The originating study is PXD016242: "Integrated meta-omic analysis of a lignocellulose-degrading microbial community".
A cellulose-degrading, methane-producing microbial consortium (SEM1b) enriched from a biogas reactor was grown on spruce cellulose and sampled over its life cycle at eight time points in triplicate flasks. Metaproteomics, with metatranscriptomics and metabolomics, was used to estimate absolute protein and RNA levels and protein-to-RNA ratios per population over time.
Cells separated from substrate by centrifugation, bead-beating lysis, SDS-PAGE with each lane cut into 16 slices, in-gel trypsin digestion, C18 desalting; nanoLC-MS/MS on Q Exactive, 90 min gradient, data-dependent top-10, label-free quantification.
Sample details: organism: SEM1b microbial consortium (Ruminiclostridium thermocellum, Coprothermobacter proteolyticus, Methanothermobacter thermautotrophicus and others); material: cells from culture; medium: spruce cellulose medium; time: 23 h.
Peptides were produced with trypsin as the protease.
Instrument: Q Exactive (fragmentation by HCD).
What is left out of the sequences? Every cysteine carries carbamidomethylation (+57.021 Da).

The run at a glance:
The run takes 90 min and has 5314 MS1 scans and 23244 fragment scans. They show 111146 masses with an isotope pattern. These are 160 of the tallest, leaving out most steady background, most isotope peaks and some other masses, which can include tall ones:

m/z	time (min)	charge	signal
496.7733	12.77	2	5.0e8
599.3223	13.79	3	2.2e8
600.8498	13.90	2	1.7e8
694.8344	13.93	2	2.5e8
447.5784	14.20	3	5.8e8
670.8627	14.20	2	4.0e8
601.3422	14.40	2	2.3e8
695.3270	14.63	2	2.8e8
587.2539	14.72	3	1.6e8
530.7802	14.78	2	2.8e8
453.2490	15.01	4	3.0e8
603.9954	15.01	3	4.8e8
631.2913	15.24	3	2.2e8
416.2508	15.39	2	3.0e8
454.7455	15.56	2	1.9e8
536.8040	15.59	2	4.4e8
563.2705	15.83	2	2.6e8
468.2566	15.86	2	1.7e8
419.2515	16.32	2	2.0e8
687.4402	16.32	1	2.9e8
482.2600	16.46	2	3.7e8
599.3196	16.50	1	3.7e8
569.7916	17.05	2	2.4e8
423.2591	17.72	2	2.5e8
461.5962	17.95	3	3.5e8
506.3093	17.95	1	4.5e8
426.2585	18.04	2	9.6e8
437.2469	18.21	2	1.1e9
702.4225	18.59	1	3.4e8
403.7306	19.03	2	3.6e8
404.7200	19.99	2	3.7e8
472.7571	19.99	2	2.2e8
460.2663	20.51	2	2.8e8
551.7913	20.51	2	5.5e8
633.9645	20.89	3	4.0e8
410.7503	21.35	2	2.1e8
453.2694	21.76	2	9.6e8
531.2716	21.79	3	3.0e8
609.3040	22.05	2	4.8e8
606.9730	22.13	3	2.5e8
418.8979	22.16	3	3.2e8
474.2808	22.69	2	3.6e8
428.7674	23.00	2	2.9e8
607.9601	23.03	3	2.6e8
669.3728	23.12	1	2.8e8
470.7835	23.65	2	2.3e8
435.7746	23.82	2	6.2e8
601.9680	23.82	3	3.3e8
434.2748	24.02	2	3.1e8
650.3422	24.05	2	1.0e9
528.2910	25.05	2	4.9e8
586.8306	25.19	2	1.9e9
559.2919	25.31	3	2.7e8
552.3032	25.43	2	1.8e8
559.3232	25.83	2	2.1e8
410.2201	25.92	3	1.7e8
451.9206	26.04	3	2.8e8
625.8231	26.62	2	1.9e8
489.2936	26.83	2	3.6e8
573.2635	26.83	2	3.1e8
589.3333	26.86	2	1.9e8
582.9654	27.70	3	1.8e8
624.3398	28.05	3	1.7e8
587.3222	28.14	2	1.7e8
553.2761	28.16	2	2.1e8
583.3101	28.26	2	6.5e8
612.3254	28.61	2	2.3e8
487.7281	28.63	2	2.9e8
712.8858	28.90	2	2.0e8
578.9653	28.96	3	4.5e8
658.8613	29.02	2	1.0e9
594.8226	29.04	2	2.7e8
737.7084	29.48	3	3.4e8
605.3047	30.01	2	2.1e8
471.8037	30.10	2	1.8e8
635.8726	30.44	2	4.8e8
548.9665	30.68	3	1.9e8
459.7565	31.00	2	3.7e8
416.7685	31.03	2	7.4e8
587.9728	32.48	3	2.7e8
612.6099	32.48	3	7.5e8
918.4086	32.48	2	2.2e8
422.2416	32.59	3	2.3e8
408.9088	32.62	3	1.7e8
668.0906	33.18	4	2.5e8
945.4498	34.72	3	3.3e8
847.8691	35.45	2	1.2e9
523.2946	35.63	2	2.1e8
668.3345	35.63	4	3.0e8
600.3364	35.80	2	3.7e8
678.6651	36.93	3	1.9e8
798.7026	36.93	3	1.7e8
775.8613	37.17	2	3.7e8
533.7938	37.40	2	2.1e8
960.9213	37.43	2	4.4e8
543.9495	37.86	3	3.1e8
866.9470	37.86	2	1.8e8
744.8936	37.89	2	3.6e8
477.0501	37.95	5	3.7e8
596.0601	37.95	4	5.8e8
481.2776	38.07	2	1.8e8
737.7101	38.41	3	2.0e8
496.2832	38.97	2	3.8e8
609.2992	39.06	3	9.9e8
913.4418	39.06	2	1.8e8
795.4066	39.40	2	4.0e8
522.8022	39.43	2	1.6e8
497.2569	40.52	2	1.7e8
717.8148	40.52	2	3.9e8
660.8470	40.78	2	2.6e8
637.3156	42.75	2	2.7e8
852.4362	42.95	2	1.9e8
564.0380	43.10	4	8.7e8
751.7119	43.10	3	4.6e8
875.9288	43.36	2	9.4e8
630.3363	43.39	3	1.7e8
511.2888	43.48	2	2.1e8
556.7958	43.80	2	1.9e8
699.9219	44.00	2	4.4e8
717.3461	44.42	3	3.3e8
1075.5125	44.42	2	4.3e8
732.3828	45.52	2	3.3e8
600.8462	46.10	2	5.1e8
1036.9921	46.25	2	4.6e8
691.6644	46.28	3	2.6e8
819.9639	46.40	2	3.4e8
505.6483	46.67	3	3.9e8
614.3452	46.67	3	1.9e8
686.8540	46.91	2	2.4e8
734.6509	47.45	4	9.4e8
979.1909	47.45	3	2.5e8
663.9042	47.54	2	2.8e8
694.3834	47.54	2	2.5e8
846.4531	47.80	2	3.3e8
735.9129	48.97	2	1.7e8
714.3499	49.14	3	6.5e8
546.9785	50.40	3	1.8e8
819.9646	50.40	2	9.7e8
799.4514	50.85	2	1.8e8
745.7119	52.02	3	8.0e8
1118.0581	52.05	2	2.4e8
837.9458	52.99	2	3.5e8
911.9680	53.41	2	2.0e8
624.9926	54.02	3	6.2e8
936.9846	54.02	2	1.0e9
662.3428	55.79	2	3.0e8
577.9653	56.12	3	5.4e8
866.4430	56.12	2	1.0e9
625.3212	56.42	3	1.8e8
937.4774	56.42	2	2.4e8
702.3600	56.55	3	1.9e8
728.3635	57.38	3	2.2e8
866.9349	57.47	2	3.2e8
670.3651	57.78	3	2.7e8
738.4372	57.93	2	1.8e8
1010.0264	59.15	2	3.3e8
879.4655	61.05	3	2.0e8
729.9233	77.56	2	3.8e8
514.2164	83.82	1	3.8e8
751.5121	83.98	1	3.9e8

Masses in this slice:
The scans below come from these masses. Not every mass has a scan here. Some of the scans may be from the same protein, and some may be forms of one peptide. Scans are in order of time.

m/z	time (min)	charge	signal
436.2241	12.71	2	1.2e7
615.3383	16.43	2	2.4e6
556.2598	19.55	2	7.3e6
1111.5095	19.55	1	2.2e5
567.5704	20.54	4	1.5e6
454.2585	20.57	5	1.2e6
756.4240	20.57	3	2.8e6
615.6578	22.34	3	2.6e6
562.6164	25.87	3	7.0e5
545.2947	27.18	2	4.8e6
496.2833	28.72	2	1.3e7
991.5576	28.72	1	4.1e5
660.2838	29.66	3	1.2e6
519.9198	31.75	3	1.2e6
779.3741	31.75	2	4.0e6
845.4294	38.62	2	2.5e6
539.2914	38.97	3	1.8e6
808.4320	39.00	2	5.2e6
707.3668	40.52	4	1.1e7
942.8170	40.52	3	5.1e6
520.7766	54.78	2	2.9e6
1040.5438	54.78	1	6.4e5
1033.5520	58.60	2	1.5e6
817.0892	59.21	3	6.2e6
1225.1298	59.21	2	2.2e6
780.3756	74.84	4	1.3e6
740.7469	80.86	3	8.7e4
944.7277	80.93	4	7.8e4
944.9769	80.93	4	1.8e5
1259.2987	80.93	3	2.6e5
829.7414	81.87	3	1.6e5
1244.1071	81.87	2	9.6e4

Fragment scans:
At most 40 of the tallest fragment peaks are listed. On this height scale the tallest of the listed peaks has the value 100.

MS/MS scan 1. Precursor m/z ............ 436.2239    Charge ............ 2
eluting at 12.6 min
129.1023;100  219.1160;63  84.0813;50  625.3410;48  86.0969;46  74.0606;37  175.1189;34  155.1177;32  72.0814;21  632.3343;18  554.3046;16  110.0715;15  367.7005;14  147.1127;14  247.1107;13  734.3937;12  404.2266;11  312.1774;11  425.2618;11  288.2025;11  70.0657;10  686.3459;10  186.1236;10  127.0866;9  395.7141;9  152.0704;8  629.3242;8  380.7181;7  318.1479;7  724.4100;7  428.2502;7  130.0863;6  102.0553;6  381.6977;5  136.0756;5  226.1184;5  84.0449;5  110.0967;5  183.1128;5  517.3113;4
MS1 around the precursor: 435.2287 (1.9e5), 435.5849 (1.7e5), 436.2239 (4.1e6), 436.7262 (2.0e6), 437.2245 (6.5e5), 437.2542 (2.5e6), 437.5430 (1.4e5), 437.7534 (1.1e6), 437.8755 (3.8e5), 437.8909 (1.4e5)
Putative peptide: M[Oxidation]VAEIHR
Match confidence: very likely
From: K(+)-insensitive pyrophosphate-energized proton pump (hppA, A3DFC7, Acetivibrio thermocellus)
Identified fragments: immonium V (72.0814) | immonium E-H2O (84.0449) | immonium L/I (86.0969) | immonium E (102.0553) | immonium H (110.0715) | y1 (175.1189) | b2-CH4SO (183.1128) | a2 (219.1160) | b2 (247.1107) | y2 (312.1774) | b3 (318.1479) | prec-CH4SO++ (404.2266) | y3 (425.2618) | y4 (554.3046) | y5 (625.3410) | y6 (724.4100)

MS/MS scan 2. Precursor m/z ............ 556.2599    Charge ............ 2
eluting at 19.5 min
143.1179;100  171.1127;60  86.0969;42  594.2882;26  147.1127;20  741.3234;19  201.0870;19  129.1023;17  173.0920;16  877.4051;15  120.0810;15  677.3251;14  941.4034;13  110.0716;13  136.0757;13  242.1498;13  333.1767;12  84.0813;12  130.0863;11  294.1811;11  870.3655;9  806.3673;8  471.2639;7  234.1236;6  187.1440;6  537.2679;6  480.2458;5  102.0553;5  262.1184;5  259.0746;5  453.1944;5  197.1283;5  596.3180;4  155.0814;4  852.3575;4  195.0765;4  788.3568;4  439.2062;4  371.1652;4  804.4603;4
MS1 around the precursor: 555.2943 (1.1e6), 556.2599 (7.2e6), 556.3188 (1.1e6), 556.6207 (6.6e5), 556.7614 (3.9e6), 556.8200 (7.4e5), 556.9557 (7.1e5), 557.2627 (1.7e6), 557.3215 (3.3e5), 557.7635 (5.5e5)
Putative peptide: GLAEM[Oxidation]GGFGEK
Match confidence: near certain
From: K(+)-insensitive pyrophosphate-energized proton pump (hppA, A3DFC7, Acetivibrio thermocellus)
Identified fragments: immonium K-NH3 (84.0813) | immonium L/I (86.0969) | immonium E (102.0553) | immonium F (120.0810) | y1-H2O (129.1023) | y1-NH3 (130.0863) | a2 (143.1179) | y1 (147.1127) | b2 (171.1127) | AE-CO internal (173.0920) | AE internal (201.0870) | b3 (242.1498) | GGF internal (262.1184) | y3 (333.1767) | y7++ (371.1652) | y4 (480.2458) | y5 (537.2679) | y6 (594.2882) | y7-CH4SO (677.3251) | y7 (741.3234) | y8-CH4SO (806.3673) | y8-H2O (852.3575) | y8 (870.3655) | y9-CH4SO (877.4051) | y9 (941.4034)

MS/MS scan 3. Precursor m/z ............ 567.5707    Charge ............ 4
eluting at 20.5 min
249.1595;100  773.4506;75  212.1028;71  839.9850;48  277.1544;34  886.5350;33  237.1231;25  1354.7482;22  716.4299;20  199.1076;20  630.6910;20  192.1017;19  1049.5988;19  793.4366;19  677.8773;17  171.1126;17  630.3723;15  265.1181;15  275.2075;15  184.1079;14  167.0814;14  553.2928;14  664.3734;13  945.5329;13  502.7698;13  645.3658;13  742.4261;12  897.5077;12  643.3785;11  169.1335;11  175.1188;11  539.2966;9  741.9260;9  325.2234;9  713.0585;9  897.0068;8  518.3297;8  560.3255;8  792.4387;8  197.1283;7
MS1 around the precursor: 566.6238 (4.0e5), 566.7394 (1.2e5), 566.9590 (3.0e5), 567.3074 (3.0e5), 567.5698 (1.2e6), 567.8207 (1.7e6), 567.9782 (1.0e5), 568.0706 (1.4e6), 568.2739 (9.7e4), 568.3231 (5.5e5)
Putative peptide: IYTPNPVKPAHYIGPTGSVKK
Match confidence: near certain
From: Glucose-1-phosphate adenylyltransferase (glgC, A3DK82, Acetivibrio thermocellus)
Identified fragments: PV-CO internal (169.1335) | IG internal (171.1126) | PN-CO internal (184.1079) | PV internal (197.1283) | TP internal (199.1076) | PN internal (212.1028) | YT-CO internal (237.1231) | a2 (249.1595) | YT internal (265.1181) | y2 (275.2075) | b2 (277.1544) | PVK internal (325.2234) | y5 (518.3297) | y20++++ (539.2966) | y16+++ (560.3255) | PVKPAH internal (630.3723) | y18+++ (630.6910) | y19+++ (664.3734) | y13++ (677.8773) | y7 (716.4299) | y14++ (741.9260) | y14++ isotope (742.4261) | y8 (773.4506) | y16++ (839.9850) | y9 (886.5350) | y17++ (897.0068) | y17++ isotope (897.5077) | y18++ (945.5329) | y10 (1049.5988) | y13 (1354.7482)

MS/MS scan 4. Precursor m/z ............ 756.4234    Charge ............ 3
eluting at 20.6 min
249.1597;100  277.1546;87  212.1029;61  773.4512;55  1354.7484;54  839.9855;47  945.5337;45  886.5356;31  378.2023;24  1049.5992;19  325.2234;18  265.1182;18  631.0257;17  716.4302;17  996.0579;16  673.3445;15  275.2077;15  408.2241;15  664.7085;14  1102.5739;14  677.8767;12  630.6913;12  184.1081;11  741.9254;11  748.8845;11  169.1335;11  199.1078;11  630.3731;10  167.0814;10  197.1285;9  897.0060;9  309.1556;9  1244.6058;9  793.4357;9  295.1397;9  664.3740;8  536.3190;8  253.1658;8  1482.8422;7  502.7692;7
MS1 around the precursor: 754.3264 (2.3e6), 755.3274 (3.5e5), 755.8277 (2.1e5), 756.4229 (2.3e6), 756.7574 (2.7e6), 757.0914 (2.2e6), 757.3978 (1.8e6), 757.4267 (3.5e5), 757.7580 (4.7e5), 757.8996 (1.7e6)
The same neutral mass as scan 3, in a different charge state and at about the same time. Shared peaks include scan 3's y13, y13++, y14++, y16++, y17++, y18++, y18+++ and y19+++.
Putative peptide: IYTPNPVKPAHYIGPTGSVKK
Match confidence: near certain
From: Glucose-1-phosphate adenylyltransferase (glgC, A3DK82, Acetivibrio thermocellus)
Identified fragments: PV-CO internal (169.1335) | PN-CO internal (184.1081) | PV internal (197.1285) | TP internal (199.1078) | PN internal (212.1029) | a2 (249.1597) | YT internal (265.1182) | y2 (275.2077) | b2 (277.1546) | PNP internal (309.1556) | PVK internal (325.2234) | b3 (378.2023) | PNPV internal (408.2241) | PNPVK internal (536.3190) | PVKPAH internal (630.3731) | y18+++ (630.6913) | y18+++ isotope (631.0257) | y19+++ (664.3740) | y19+++ isotope (664.7085) | y13++ (677.8767) | y7 (716.4302) | y14++ (741.9254) | y8 (773.4512) | y16++ (839.9855) | y9 (886.5356) | y17++ (897.0060) | y18++ (945.5337) | y19++ (996.0579) | y10 (1049.5992) | y13 (1354.7484) | y14 (1482.8422)

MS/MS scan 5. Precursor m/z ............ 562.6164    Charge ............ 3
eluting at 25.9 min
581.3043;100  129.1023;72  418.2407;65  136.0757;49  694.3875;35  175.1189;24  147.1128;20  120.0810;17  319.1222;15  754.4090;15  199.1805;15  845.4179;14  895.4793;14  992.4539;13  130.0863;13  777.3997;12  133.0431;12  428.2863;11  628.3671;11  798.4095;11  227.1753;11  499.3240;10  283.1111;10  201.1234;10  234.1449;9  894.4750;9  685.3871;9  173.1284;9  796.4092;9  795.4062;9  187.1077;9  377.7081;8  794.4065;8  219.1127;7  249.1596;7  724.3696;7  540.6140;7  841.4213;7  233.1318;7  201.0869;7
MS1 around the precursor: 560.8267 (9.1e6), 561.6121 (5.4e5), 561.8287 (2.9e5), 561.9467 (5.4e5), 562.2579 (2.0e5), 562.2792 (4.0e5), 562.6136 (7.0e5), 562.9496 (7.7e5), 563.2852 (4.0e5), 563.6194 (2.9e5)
Putative peptide: KSIVAEGCM[Oxidation]IYGSVR
Match confidence: near certain
From: Glucose-1-phosphate adenylyltransferase (glgC, A3DK82, Acetivibrio thermocellus)
Identified fragments: immonium C(cam) (133.0431) | immonium Y (136.0757) | SI-CO internal (173.1284) | y1 (175.1189) | SV internal (187.1077) | AE internal (201.0869) | SI internal (201.1234) | y4 (418.2407) | b4 (428.2863) | b5 (499.3240) | y5 (581.3043) | b6 (628.3671) | b7 (685.3871) | y6 (694.3875) | y7 (841.4213) | b8 (845.4179) | b9 (992.4539)

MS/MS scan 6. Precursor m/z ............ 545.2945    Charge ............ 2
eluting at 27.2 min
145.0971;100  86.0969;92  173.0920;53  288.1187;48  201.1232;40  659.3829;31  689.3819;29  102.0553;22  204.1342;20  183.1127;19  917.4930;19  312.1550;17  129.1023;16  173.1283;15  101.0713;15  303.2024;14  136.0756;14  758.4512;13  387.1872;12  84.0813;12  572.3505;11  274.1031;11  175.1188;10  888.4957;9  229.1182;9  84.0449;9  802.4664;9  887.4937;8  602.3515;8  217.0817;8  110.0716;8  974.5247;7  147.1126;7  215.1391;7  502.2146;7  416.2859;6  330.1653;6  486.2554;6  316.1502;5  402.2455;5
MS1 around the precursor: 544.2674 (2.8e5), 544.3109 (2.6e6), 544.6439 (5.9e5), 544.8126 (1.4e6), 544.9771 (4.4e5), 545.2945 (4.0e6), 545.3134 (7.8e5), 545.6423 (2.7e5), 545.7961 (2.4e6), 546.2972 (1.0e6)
Putative peptide: TADISADLVGK
Match confidence: near certain
From: K(+)-insensitive pyrophosphate-energized proton pump (hppA, A3DFC7, Acetivibrio thermocellus)
Identified fragments: immonium K-NH3 (84.0813) | immonium L/I (86.0969) | y1-H2O (129.1023) | a2 (145.0971) | y1 (147.1126) | b2 (173.0920) | IS-CO internal (173.1283) | IS-H2O internal (183.1127) | IS internal (201.1232) | y2 (204.1342) | DI internal (229.1182) | SAD internal (274.1031) | b3 (288.1187) | y3 (303.2024) | DIS internal (316.1502) | ADIS internal (387.1872) | y4 (416.2859) | y10-NH3++ (486.2554) | y6 (602.3515) | y7 (689.3819) | y8 (802.4664) | y9 (917.4930)

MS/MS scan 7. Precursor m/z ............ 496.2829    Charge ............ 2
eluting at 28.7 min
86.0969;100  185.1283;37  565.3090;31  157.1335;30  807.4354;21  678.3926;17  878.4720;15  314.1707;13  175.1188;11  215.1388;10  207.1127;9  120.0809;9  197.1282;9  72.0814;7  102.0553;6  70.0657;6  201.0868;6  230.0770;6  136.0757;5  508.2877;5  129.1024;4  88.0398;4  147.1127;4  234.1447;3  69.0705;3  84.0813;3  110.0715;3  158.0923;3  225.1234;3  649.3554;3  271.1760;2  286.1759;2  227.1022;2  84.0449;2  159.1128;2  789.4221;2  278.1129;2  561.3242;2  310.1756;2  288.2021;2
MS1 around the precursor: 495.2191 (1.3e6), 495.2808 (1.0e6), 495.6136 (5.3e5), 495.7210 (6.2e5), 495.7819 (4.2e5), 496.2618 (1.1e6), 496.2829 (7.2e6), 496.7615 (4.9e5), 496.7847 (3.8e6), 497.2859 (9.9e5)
Putative peptide: IAEIGGYIR
Match confidence: near certain
From: K(+)-insensitive pyrophosphate-energized proton pump (hppA, A3DFC7, Acetivibrio thermocellus)
Identified fragments: immonium E-H2O (84.0449) | immonium L/I (86.0969) | immonium E (102.0553) | immonium Y (136.0757) | a2 (157.1335) | y1-NH3 (158.0923) | y1 (175.1188) | b2 (185.1283) | AE internal (201.0868) | y2-NH3 (271.1760) | GGY internal (278.1129) | a3 (286.1759) | y2 (288.2021) | b3 (314.1707) | y4 (508.2877) | y5 (565.3090) | y6 (678.3926) | y7-H2O (789.4221) | y7 (807.4354) | y8 (878.4720)

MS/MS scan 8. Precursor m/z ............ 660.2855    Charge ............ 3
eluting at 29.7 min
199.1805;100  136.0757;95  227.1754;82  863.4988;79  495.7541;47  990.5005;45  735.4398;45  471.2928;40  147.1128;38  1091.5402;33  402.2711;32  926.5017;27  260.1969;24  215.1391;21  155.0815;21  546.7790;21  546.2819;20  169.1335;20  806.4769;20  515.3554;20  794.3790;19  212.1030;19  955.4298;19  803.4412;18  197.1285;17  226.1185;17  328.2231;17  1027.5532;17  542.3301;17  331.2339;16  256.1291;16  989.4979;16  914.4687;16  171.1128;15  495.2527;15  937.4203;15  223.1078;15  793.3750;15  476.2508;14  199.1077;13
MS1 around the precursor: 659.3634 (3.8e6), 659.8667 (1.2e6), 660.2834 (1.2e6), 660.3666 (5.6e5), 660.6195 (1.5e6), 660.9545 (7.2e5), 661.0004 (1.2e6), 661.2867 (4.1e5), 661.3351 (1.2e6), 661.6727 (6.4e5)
Putative peptide: no peptide assigned

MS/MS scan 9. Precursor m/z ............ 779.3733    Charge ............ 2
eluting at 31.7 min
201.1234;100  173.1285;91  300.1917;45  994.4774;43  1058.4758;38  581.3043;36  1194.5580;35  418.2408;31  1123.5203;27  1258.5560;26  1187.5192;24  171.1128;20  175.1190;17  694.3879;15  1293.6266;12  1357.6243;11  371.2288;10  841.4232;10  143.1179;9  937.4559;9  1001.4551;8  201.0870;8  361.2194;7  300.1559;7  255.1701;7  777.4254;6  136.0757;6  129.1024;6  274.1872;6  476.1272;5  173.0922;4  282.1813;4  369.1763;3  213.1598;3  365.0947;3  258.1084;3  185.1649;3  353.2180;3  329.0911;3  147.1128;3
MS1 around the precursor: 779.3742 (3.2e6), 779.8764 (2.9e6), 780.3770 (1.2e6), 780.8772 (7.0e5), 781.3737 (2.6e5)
Against scan 5, the neutral mass is about 128.10 Da lighter. The peaks in common include that scan's y1, y4, y5, y6 and y7. Moved by the same mass: that scan's b4 to 300.1917 (b3 here), b5 to 371.2288 (b4 here).
Putative peptide: SIVAEGCM[Oxidation]IYGSVR
Match confidence: near certain
From: Glucose-1-phosphate adenylyltransferase (glgC, A3DK82, Acetivibrio thermocellus)
Identified fragments: immonium Y (136.0757) | VA-CO internal (143.1179) | VA internal (171.1128) | AE-CO internal (173.0922) | a2 (173.1285) | y1 (175.1190) | IV-CO internal (185.1649) | AE internal (201.0870) | b2 (201.1234) | IV internal (213.1598) | AEG internal (258.1084) | y2 (274.1872) | b3-H2O (282.1813) | VAE internal (300.1559) | b3 (300.1917) | b4-H2O (353.2180) | y3 (361.2194) | GCM[Oxidation] internal (365.0947) | b4 (371.2288) | y4 (418.2408) | y5 (581.3043) | y6 (694.3879) | y7-CH4SO (777.4254) | y7 (841.4232) | y8-CH4SO (937.4559) | y9-CH4SO (994.4774) | y8 (1001.4551) | y9 (1058.4758) | y10-CH4SO (1123.5203) | y10 (1187.5192) | y11-CH4SO (1194.5580) | y11 (1258.5560) | y12-CH4SO (1293.6266) | y12 (1357.6243)

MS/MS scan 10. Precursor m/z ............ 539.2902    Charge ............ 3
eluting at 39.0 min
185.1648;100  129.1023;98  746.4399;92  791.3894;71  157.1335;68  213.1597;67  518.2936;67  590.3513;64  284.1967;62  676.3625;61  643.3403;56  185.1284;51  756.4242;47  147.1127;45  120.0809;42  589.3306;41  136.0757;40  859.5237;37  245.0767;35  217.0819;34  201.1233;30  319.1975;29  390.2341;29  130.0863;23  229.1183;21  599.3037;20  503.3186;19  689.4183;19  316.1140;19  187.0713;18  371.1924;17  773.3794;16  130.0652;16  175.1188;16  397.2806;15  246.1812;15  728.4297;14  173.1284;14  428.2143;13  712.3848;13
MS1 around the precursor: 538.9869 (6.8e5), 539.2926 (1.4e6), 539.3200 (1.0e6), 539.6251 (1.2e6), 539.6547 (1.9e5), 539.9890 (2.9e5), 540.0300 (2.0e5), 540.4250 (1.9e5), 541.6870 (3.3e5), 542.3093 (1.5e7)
Putative peptide: VIAIADELDSAGNTVK
Match confidence: near certain
From: K(+)-insensitive pyrophosphate-energized proton pump (hppA, A3DFC7, Acetivibrio thermocellus)
Identified fragments: y1-H2O (129.1023) | y1-NH3 (130.0863) | y1 (147.1127) | a2 (185.1648) | b2 (213.1597) | y2 (246.1812) | b3 (284.1967) | ADE internal (316.1140) | AIAD internal (371.1924) | b4 (397.2806) | y5 (518.2936) | y6 (589.3306) | y7 (676.3625) | b7 (712.3848) | y8-H2O (773.3794) | y8 (791.3894)

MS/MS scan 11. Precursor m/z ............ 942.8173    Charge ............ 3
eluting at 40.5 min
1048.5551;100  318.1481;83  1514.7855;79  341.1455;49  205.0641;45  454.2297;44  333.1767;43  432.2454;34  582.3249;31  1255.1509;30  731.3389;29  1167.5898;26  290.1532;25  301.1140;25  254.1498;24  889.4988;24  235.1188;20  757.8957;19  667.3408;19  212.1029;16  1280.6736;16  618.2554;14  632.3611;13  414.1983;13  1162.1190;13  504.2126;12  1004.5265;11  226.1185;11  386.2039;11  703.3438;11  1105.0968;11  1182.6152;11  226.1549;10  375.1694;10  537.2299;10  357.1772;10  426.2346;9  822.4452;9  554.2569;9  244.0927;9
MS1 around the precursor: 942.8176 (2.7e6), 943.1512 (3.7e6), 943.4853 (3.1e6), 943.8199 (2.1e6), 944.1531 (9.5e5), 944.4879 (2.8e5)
Putative peptide: M[Oxidation]GIGENIPNELKPHLYDSGITVVGEK
Match confidence: near certain
From: Glucose-1-phosphate adenylyltransferase (glgC, A3DK82, Acetivibrio thermocellus)
Identified fragments: b2 (205.0641) | PN internal (212.1029) | KP internal (226.1549) | PH internal (235.1188) | EN internal (244.0927) | b3-CH4SO (254.1498) | a3 (290.1532) | GEN internal (301.1140) | b3 (318.1481) | y3 (333.1767) | PNE internal (341.1455) | ENI internal (357.1772) | b4 (375.1694) | IGEN internal (414.1983) | y4 (432.2454) | ENIP internal (454.2297) | b5 (504.2126) | b6-CH4SO (554.2569) | PNELK internal (582.3249) | b6 (618.2554) | y6 (632.3611) | b7-CH4SO (667.3408) | a7 (703.3438) | b7 (731.3389) | y14++ (757.8957) | y9 (889.4988) | y10 (1004.5265) | y19++ (1048.5551) | y20++ (1105.0968) | y21++ (1162.1190) | y11 (1167.5898) | y23++ (1255.1509) | y12 (1280.6736) | y14 (1514.7855)

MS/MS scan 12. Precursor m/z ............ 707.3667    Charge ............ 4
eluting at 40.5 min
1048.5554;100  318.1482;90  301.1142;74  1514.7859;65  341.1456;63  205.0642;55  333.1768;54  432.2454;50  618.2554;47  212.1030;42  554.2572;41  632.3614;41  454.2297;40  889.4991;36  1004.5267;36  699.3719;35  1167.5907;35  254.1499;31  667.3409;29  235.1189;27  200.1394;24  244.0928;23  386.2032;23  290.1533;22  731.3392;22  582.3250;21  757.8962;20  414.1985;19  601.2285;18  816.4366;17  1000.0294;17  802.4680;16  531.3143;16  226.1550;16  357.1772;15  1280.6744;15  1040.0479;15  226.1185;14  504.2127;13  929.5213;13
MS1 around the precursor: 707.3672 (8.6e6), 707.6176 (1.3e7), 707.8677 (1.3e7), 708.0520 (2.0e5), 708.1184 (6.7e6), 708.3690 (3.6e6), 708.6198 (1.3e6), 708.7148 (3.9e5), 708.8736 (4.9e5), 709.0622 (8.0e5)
Same neutral mass as scan 11, at another charge and at about the same time. The peaks in common include scan 11's y6, y9, y10, y11, y12, y14, y14++ and y19++.
Putative peptide: M[Oxidation]GIGENIPNELKPHLYDSGITVVGEK
Match confidence: near certain
From: Glucose-1-phosphate adenylyltransferase (glgC, A3DK82, Acetivibrio thermocellus)
Identified fragments: b2 (205.0642) | PN internal (212.1030) | KP internal (226.1550) | PH internal (235.1189) | EN internal (244.0928) | b3-CH4SO (254.1499) | a3 (290.1533) | GEN internal (301.1142) | b3 (318.1482) | y3 (333.1768) | PNE internal (341.1456) | ENI internal (357.1772) | IGEN internal (414.1985) | y4 (432.2454) | ENIP internal (454.2297) | b5 (504.2127) | y5 (531.3143) | b6-CH4SO (554.2572) | PNELK internal (582.3250) | b6-NH3 (601.2285) | b6 (618.2554) | y6 (632.3614) | b7-CH4SO (667.3409) | y19+++ (699.3719) | b7 (731.3392) | y14++ (757.8962) | y8 (802.4680) | y9 (889.4991) | y18++ (1000.0294) | y10 (1004.5267) | y19-NH3++ (1040.0479) | y19++ (1048.5554) | y11 (1167.5907) | y12 (1280.6744) | y14 (1514.7859)

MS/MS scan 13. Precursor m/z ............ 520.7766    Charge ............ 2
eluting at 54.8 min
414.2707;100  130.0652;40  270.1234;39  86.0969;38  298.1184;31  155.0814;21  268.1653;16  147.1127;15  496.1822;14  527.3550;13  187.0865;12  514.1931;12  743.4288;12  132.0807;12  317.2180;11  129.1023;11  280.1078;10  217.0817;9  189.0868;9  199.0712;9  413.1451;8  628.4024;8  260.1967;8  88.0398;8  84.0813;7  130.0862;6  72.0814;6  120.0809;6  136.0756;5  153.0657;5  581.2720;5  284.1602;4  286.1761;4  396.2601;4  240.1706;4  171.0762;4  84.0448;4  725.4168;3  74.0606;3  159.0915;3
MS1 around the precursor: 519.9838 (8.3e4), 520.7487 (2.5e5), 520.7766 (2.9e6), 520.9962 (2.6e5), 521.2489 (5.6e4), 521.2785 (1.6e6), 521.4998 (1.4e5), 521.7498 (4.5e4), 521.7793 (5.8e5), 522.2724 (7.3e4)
Putative peptide: [Gln->pyro-Glu]-QWDTIPGLK
Match confidence: near certain
From: K(+)-insensitive pyrophosphate-energized proton pump (hppA, A3DFC7, Acetivibrio thermocellus)
Identified fragments: immonium T (74.0606) | a1 (84.0448) | immonium K-NH3 (84.0813) | immonium L/I (86.0969) | immonium D (88.0398) | y1-H2O (129.1023) | y1-NH3 (130.0862) | y1 (147.1127) | PG internal (155.0814) | immonium W (159.0915) | DT-CO internal (189.0868) | DT-H2O internal (199.0712) | DT internal (217.0817) | y2 (260.1967) | IPG internal (268.1653) | a2 (270.1234) | b2-H2O (280.1078) | b2 (298.1184) | y3 (317.2180) | y4-H2O (396.2601) | b3 (413.1451) | y4 (414.2707) | b4-H2O (496.1822) | b4 (514.1931) | y5 (527.3550) | y6 (628.4024) | y7-H2O (725.4168) | y7 (743.4288)

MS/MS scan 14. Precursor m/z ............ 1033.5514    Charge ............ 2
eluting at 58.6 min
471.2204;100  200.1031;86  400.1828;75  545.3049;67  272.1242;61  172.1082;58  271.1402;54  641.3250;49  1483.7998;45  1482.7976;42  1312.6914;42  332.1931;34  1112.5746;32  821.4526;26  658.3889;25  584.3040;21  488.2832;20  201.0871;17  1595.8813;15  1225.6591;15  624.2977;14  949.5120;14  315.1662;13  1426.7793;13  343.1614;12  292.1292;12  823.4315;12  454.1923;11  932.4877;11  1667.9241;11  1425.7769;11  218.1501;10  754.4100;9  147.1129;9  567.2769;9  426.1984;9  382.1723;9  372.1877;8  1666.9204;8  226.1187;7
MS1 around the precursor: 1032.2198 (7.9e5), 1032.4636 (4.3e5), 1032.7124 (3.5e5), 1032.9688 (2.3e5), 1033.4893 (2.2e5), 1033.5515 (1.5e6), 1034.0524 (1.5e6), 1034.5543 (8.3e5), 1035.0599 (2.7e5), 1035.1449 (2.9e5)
Putative peptide: no reliable match

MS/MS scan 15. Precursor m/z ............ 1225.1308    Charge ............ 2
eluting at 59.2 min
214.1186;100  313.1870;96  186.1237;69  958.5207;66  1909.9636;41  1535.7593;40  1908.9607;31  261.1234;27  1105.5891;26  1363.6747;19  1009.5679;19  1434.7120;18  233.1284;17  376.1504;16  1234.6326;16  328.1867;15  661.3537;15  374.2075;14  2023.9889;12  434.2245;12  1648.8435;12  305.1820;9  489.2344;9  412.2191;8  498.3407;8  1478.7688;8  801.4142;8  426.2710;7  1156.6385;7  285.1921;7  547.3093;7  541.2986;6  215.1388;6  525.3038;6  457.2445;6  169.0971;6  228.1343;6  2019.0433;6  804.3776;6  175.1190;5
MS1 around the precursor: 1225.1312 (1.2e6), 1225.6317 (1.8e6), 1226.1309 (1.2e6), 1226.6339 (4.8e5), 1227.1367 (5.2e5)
Putative peptide: NVVIDPYITAEEFPSLNIESAK
Match confidence: near certain
From: Glucose-1-phosphate adenylyltransferase (glgC, A3DK82, Acetivibrio thermocellus)
Identified fragments: a2 (186.1237) | b2 (214.1186) | IT internal (215.1388) | LN internal (228.1343) | PY-CO internal (233.1284) | PY internal (261.1234) | a3 (285.1921) | y3 (305.1820) | b3 (313.1870) | VID internal (328.1867) | PYI internal (374.2075) | DPY internal (376.1504) | PSLN internal (412.2191) | b4 (426.2710) | y4 (434.2245) | IDPY internal (489.2344) | PSLNI internal (525.3038) | b5 (541.2986) | y5 (547.3093) | y6 (661.3537) | b7 (801.4142) | y9 (958.5207) | y10 (1105.5891) | y11 (1234.6326) | y12 (1363.6747) | y13 (1434.7120) | y14 (1535.7593) | y15 (1648.8435) | y17 (1908.9607) | y17 isotope (1909.9636) | y18 (2023.9889)

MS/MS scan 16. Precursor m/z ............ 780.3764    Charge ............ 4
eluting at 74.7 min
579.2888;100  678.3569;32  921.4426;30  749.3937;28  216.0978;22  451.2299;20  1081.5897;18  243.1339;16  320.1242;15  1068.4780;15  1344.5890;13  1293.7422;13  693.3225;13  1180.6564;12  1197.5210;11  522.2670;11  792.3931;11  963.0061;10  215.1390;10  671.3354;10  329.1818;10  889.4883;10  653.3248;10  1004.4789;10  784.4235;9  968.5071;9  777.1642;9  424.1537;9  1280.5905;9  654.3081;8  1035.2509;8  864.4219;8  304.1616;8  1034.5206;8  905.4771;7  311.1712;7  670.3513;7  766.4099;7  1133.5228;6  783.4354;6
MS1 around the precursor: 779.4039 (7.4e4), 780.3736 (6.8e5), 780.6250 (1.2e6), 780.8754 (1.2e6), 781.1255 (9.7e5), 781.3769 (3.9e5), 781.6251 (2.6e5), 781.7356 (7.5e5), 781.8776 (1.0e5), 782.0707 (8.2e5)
Putative peptide: no reliable match

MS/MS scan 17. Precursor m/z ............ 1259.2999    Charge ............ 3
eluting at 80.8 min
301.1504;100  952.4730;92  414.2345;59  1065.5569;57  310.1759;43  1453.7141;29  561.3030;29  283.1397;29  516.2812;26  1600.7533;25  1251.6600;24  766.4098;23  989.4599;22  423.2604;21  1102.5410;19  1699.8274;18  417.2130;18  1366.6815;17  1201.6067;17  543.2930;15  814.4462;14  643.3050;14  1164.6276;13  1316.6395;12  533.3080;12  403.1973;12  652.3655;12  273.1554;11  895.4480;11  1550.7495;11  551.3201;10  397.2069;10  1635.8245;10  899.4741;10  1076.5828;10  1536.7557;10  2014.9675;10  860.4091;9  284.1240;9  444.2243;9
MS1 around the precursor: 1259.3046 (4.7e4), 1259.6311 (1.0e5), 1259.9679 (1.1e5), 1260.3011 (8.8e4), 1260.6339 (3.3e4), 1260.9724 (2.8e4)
Putative peptide: NSVLFPGVYVSEGAEIVDSIVM[Oxidation]SDSVIGENTQIYK
Match confidence: near certain
From: Glucose-1-phosphate adenylyltransferase (glgC, A3DK82, Acetivibrio thermocellus)
Identified fragments: a3 (273.1554) | b3-H2O (283.1397) | b3-NH3 (284.1240) | b3 (301.1504) | y2 (310.1759) | b4-NH3 (397.2069) | b4 (414.2345) | PGVY internal (417.2130) | y3 (423.2604) | PGVYV internal (516.2812) | y4-H2O (533.3080) | b5-H2O (543.2930) | y4 (551.3201) | b5 (561.3030) | y5 (652.3655) | y6 (766.4098) | b8 (814.4462) | y7 (895.4480) | y8 (952.4730) | y9 (1065.5569) | b10 (1076.5828) | y10 (1164.6276) | y11 (1251.6600) | y12 (1366.6815) | y13 (1453.7141) | y14-CH4SO (1536.7557) | y29-H2O++ (1550.7495) | y14 (1600.7533) | y15-CH4SO (1635.8245) | y15 (1699.8274) | y18 (2014.9675)

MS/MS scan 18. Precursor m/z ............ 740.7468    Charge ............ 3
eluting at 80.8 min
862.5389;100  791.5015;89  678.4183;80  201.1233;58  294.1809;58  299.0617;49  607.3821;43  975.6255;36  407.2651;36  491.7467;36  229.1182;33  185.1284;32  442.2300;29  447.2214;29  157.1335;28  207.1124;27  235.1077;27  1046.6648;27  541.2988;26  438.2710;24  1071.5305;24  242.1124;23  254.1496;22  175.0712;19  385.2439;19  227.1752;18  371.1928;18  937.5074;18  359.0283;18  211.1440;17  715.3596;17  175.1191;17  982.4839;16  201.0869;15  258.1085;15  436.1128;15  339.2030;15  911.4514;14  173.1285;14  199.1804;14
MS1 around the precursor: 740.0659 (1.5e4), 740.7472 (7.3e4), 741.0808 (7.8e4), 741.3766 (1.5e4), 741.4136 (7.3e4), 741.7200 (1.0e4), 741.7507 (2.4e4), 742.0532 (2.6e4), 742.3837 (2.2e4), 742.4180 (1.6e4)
Putative peptide: SSPGSTVVAETSAALAIASIIFK
Match confidence: very likely
From: Endoglucanase 1 (celI, Q02934, Acetivibrio thermocellus)
Identified fragments: AL-CO internal (157.1335) | TV-CO internal (173.1285) | b2 (175.0712) | AL internal (185.1284) | II-CO internal (199.1804) | AE internal (201.0869) | TV internal (201.1233) | II internal (227.1752) | SPG internal (242.1124) | y2 (294.1809) | IASI internal (385.2439) | y3 (407.2651) | PGSTV internal (442.2300) | PGSTVV internal (541.2988) | y5 (607.3821) | y6 (678.4183) | b8 (715.3596) | y7 (791.5015) | y8 (862.5389) | y9 (975.6255) | y10 (1046.6648)

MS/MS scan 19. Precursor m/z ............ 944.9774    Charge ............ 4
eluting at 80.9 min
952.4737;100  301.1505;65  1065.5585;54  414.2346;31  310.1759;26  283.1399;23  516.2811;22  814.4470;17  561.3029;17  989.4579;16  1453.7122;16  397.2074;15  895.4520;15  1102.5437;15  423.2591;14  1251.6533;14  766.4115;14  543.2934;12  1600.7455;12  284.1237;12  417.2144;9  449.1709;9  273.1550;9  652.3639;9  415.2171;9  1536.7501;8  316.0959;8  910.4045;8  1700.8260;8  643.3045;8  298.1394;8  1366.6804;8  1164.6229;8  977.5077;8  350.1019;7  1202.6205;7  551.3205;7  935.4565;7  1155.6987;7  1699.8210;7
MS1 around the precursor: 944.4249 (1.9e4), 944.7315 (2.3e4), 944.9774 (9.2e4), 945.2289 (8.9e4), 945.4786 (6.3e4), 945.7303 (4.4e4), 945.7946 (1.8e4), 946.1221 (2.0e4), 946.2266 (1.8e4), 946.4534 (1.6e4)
Putative peptide: NSVLFPGVYVSEGAEIVDSIVM[Oxidation]SDSVIGENTQIYK selected as M+1
Match confidence: near certain
From: Glucose-1-phosphate adenylyltransferase (glgC, A3DK82, Acetivibrio thermocellus)
Identified fragments: a3 (273.1550) | b3-H2O (283.1399) | b3-NH3 (284.1237) | b3 (301.1505) | y2 (310.1759) | M[Oxidation]SD internal (350.1019) | b4-NH3 (397.2074) | b4 (414.2346) | IVDS internal (415.2171) | PGVY internal (417.2144) | y3 (423.2591) | VM[Oxidation]SD internal (449.1709) | PGVYV internal (516.2811) | b5-H2O (543.2934) | y4 (551.3205) | b5 (561.3029) | y5 (652.3639) | y6 (766.4115) | b8 (814.4470) | y7 (895.4520) | y8-NH3 (935.4565) | y8 (952.4737) | b9 (977.5077) | y9 (1065.5585) | y10 (1164.6229) | y11 (1251.6533) | y12 (1366.6804) | y13 (1453.7122) | y14-CH4SO (1536.7501) | y14 (1600.7455) | y15 (1699.8210) | y15 isotope (1700.8260)

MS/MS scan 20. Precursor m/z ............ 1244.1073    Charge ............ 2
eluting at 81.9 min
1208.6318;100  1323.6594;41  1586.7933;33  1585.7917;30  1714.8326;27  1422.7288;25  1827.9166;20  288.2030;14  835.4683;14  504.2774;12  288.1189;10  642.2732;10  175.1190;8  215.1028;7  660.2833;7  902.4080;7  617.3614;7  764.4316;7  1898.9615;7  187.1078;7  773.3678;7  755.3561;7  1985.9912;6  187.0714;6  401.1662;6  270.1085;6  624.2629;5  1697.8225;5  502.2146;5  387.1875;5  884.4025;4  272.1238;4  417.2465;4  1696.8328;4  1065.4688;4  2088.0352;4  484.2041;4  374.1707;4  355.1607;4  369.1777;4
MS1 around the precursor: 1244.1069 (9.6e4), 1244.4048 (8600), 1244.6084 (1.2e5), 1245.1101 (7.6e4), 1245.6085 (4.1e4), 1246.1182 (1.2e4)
Putative peptide: DVGETSALEYVDPFEAFLSEIR
Match confidence: near certain
From: 2,3-bisphosphoglycerate-independent phosphoglycerate mutase (gpmI, L7VRQ2, Thermoclostridium stercorarium)
Identified fragments: y1 (175.1190) | GE internal (187.0714) | a2 (187.1078) | b2 (215.1028) | GET-H2O internal (270.1085) | b3 (272.1238) | GET internal (288.1189) | y2 (288.2030) | PFE internal (374.1707) | VGET internal (387.1875) | b4 (401.1662) | y3 (417.2465) | b5-H2O (484.2041) | b5 (502.2146) | y4 (504.2774) | y5 (617.3614) | b7-H2O (642.2732) | b7 (660.2833) | b8-H2O (755.3561) | y6 (764.4316) | b8 (773.3678) | y7 (835.4683) | b9-H2O (884.4025) | b9 (902.4080) | b10 (1065.4688) | y10 (1208.6318) | y11 (1323.6594) | y12 (1422.7288) | y13 (1585.7917) | y13 isotope (1586.7933) | y14-H2O (1696.8328) | y14-H2O isotope (1697.8225) | y14 (1714.8326) | y15 (1827.9166) | y16 (1898.9615) | y17 (1985.9912)

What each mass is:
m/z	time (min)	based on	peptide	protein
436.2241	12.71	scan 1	M[Oxidation]VAEIHR	hppA
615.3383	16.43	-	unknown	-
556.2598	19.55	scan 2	GLAEM[Oxidation]GGFGEK	hppA
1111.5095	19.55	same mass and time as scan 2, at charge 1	GLAEM[Oxidation]GGFGEK	hppA
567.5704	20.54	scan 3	IYTPNPVKPAHYIGPTGSVKK	glgC
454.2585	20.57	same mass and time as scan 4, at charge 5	IYTPNPVKPAHYIGPTGSVKK	glgC
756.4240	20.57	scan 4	IYTPNPVKPAHYIGPTGSVKK	glgC
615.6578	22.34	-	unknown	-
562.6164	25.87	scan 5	KSIVAEGCM[Oxidation]IYGSVR	glgC
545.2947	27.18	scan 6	TADISADLVGK	hppA
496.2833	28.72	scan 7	IAEIGGYIR	hppA
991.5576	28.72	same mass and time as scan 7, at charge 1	IAEIGGYIR	hppA
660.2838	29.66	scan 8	unknown	-
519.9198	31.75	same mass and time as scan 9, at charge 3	SIVAEGCM[Oxidation]IYGSVR	glgC
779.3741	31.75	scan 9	SIVAEGCM[Oxidation]IYGSVR	glgC
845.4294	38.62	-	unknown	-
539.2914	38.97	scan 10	VIAIADELDSAGNTVK	hppA
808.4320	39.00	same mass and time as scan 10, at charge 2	VIAIADELDSAGNTVK	hppA
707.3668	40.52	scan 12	M[Oxidation]GIGENIPNELKPHLYDSGITVVGEK	glgC
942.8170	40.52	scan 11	M[Oxidation]GIGENIPNELKPHLYDSGITVVGEK	glgC
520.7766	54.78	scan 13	[Gln->pyro-Glu]-QWDTIPGLK	hppA
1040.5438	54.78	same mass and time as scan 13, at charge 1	[Gln->pyro-Glu]-QWDTIPGLK	hppA
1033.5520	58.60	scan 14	unknown	-
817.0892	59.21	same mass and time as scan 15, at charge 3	NVVIDPYITAEEFPSLNIESAK	glgC
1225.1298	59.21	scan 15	NVVIDPYITAEEFPSLNIESAK	glgC
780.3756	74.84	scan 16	unknown	-
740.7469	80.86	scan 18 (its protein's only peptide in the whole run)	SSPGSTVVAETSAALAIASIIFK	celI (rests on one peptide)
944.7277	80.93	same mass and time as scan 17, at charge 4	NSVLFPGVYVSEGAEIVDSIVM[Oxidation]SDSVIGENTQIYK	glgC
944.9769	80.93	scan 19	NSVLFPGVYVSEGAEIVDSIVM[Oxidation]SDSVIGENTQIYK selected as M+1	glgC
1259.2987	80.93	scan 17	NSVLFPGVYVSEGAEIVDSIVM[Oxidation]SDSVIGENTQIYK	glgC
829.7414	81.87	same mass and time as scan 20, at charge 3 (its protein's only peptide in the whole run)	DVGETSALEYVDPFEAFLSEIR	gpmI (rests on one peptide)
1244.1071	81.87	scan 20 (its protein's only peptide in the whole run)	DVGETSALEYVDPFEAFLSEIR	gpmI (rests on one peptide)

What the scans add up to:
- Scans 1, 2, 6, 7, 10 and 13: 6 peptides of K(+)-insensitive pyrophosphate-energized proton pump (hppA, A3DFC7, Acetivibrio thermocellus). These scans cover residues 41-49, 193-203, 438-464 and 541-556 of its 694 residues.
- Scans 3, 4, 5, 9, 11, 12, 15, 17 and 19: 6 peptides of Glucose-1-phosphate adenylyltransferase (glgC, A3DK82, Acetivibrio thermocellus). These scans cover residues 275-344, 359-384 and 396-417 of its 426 residues.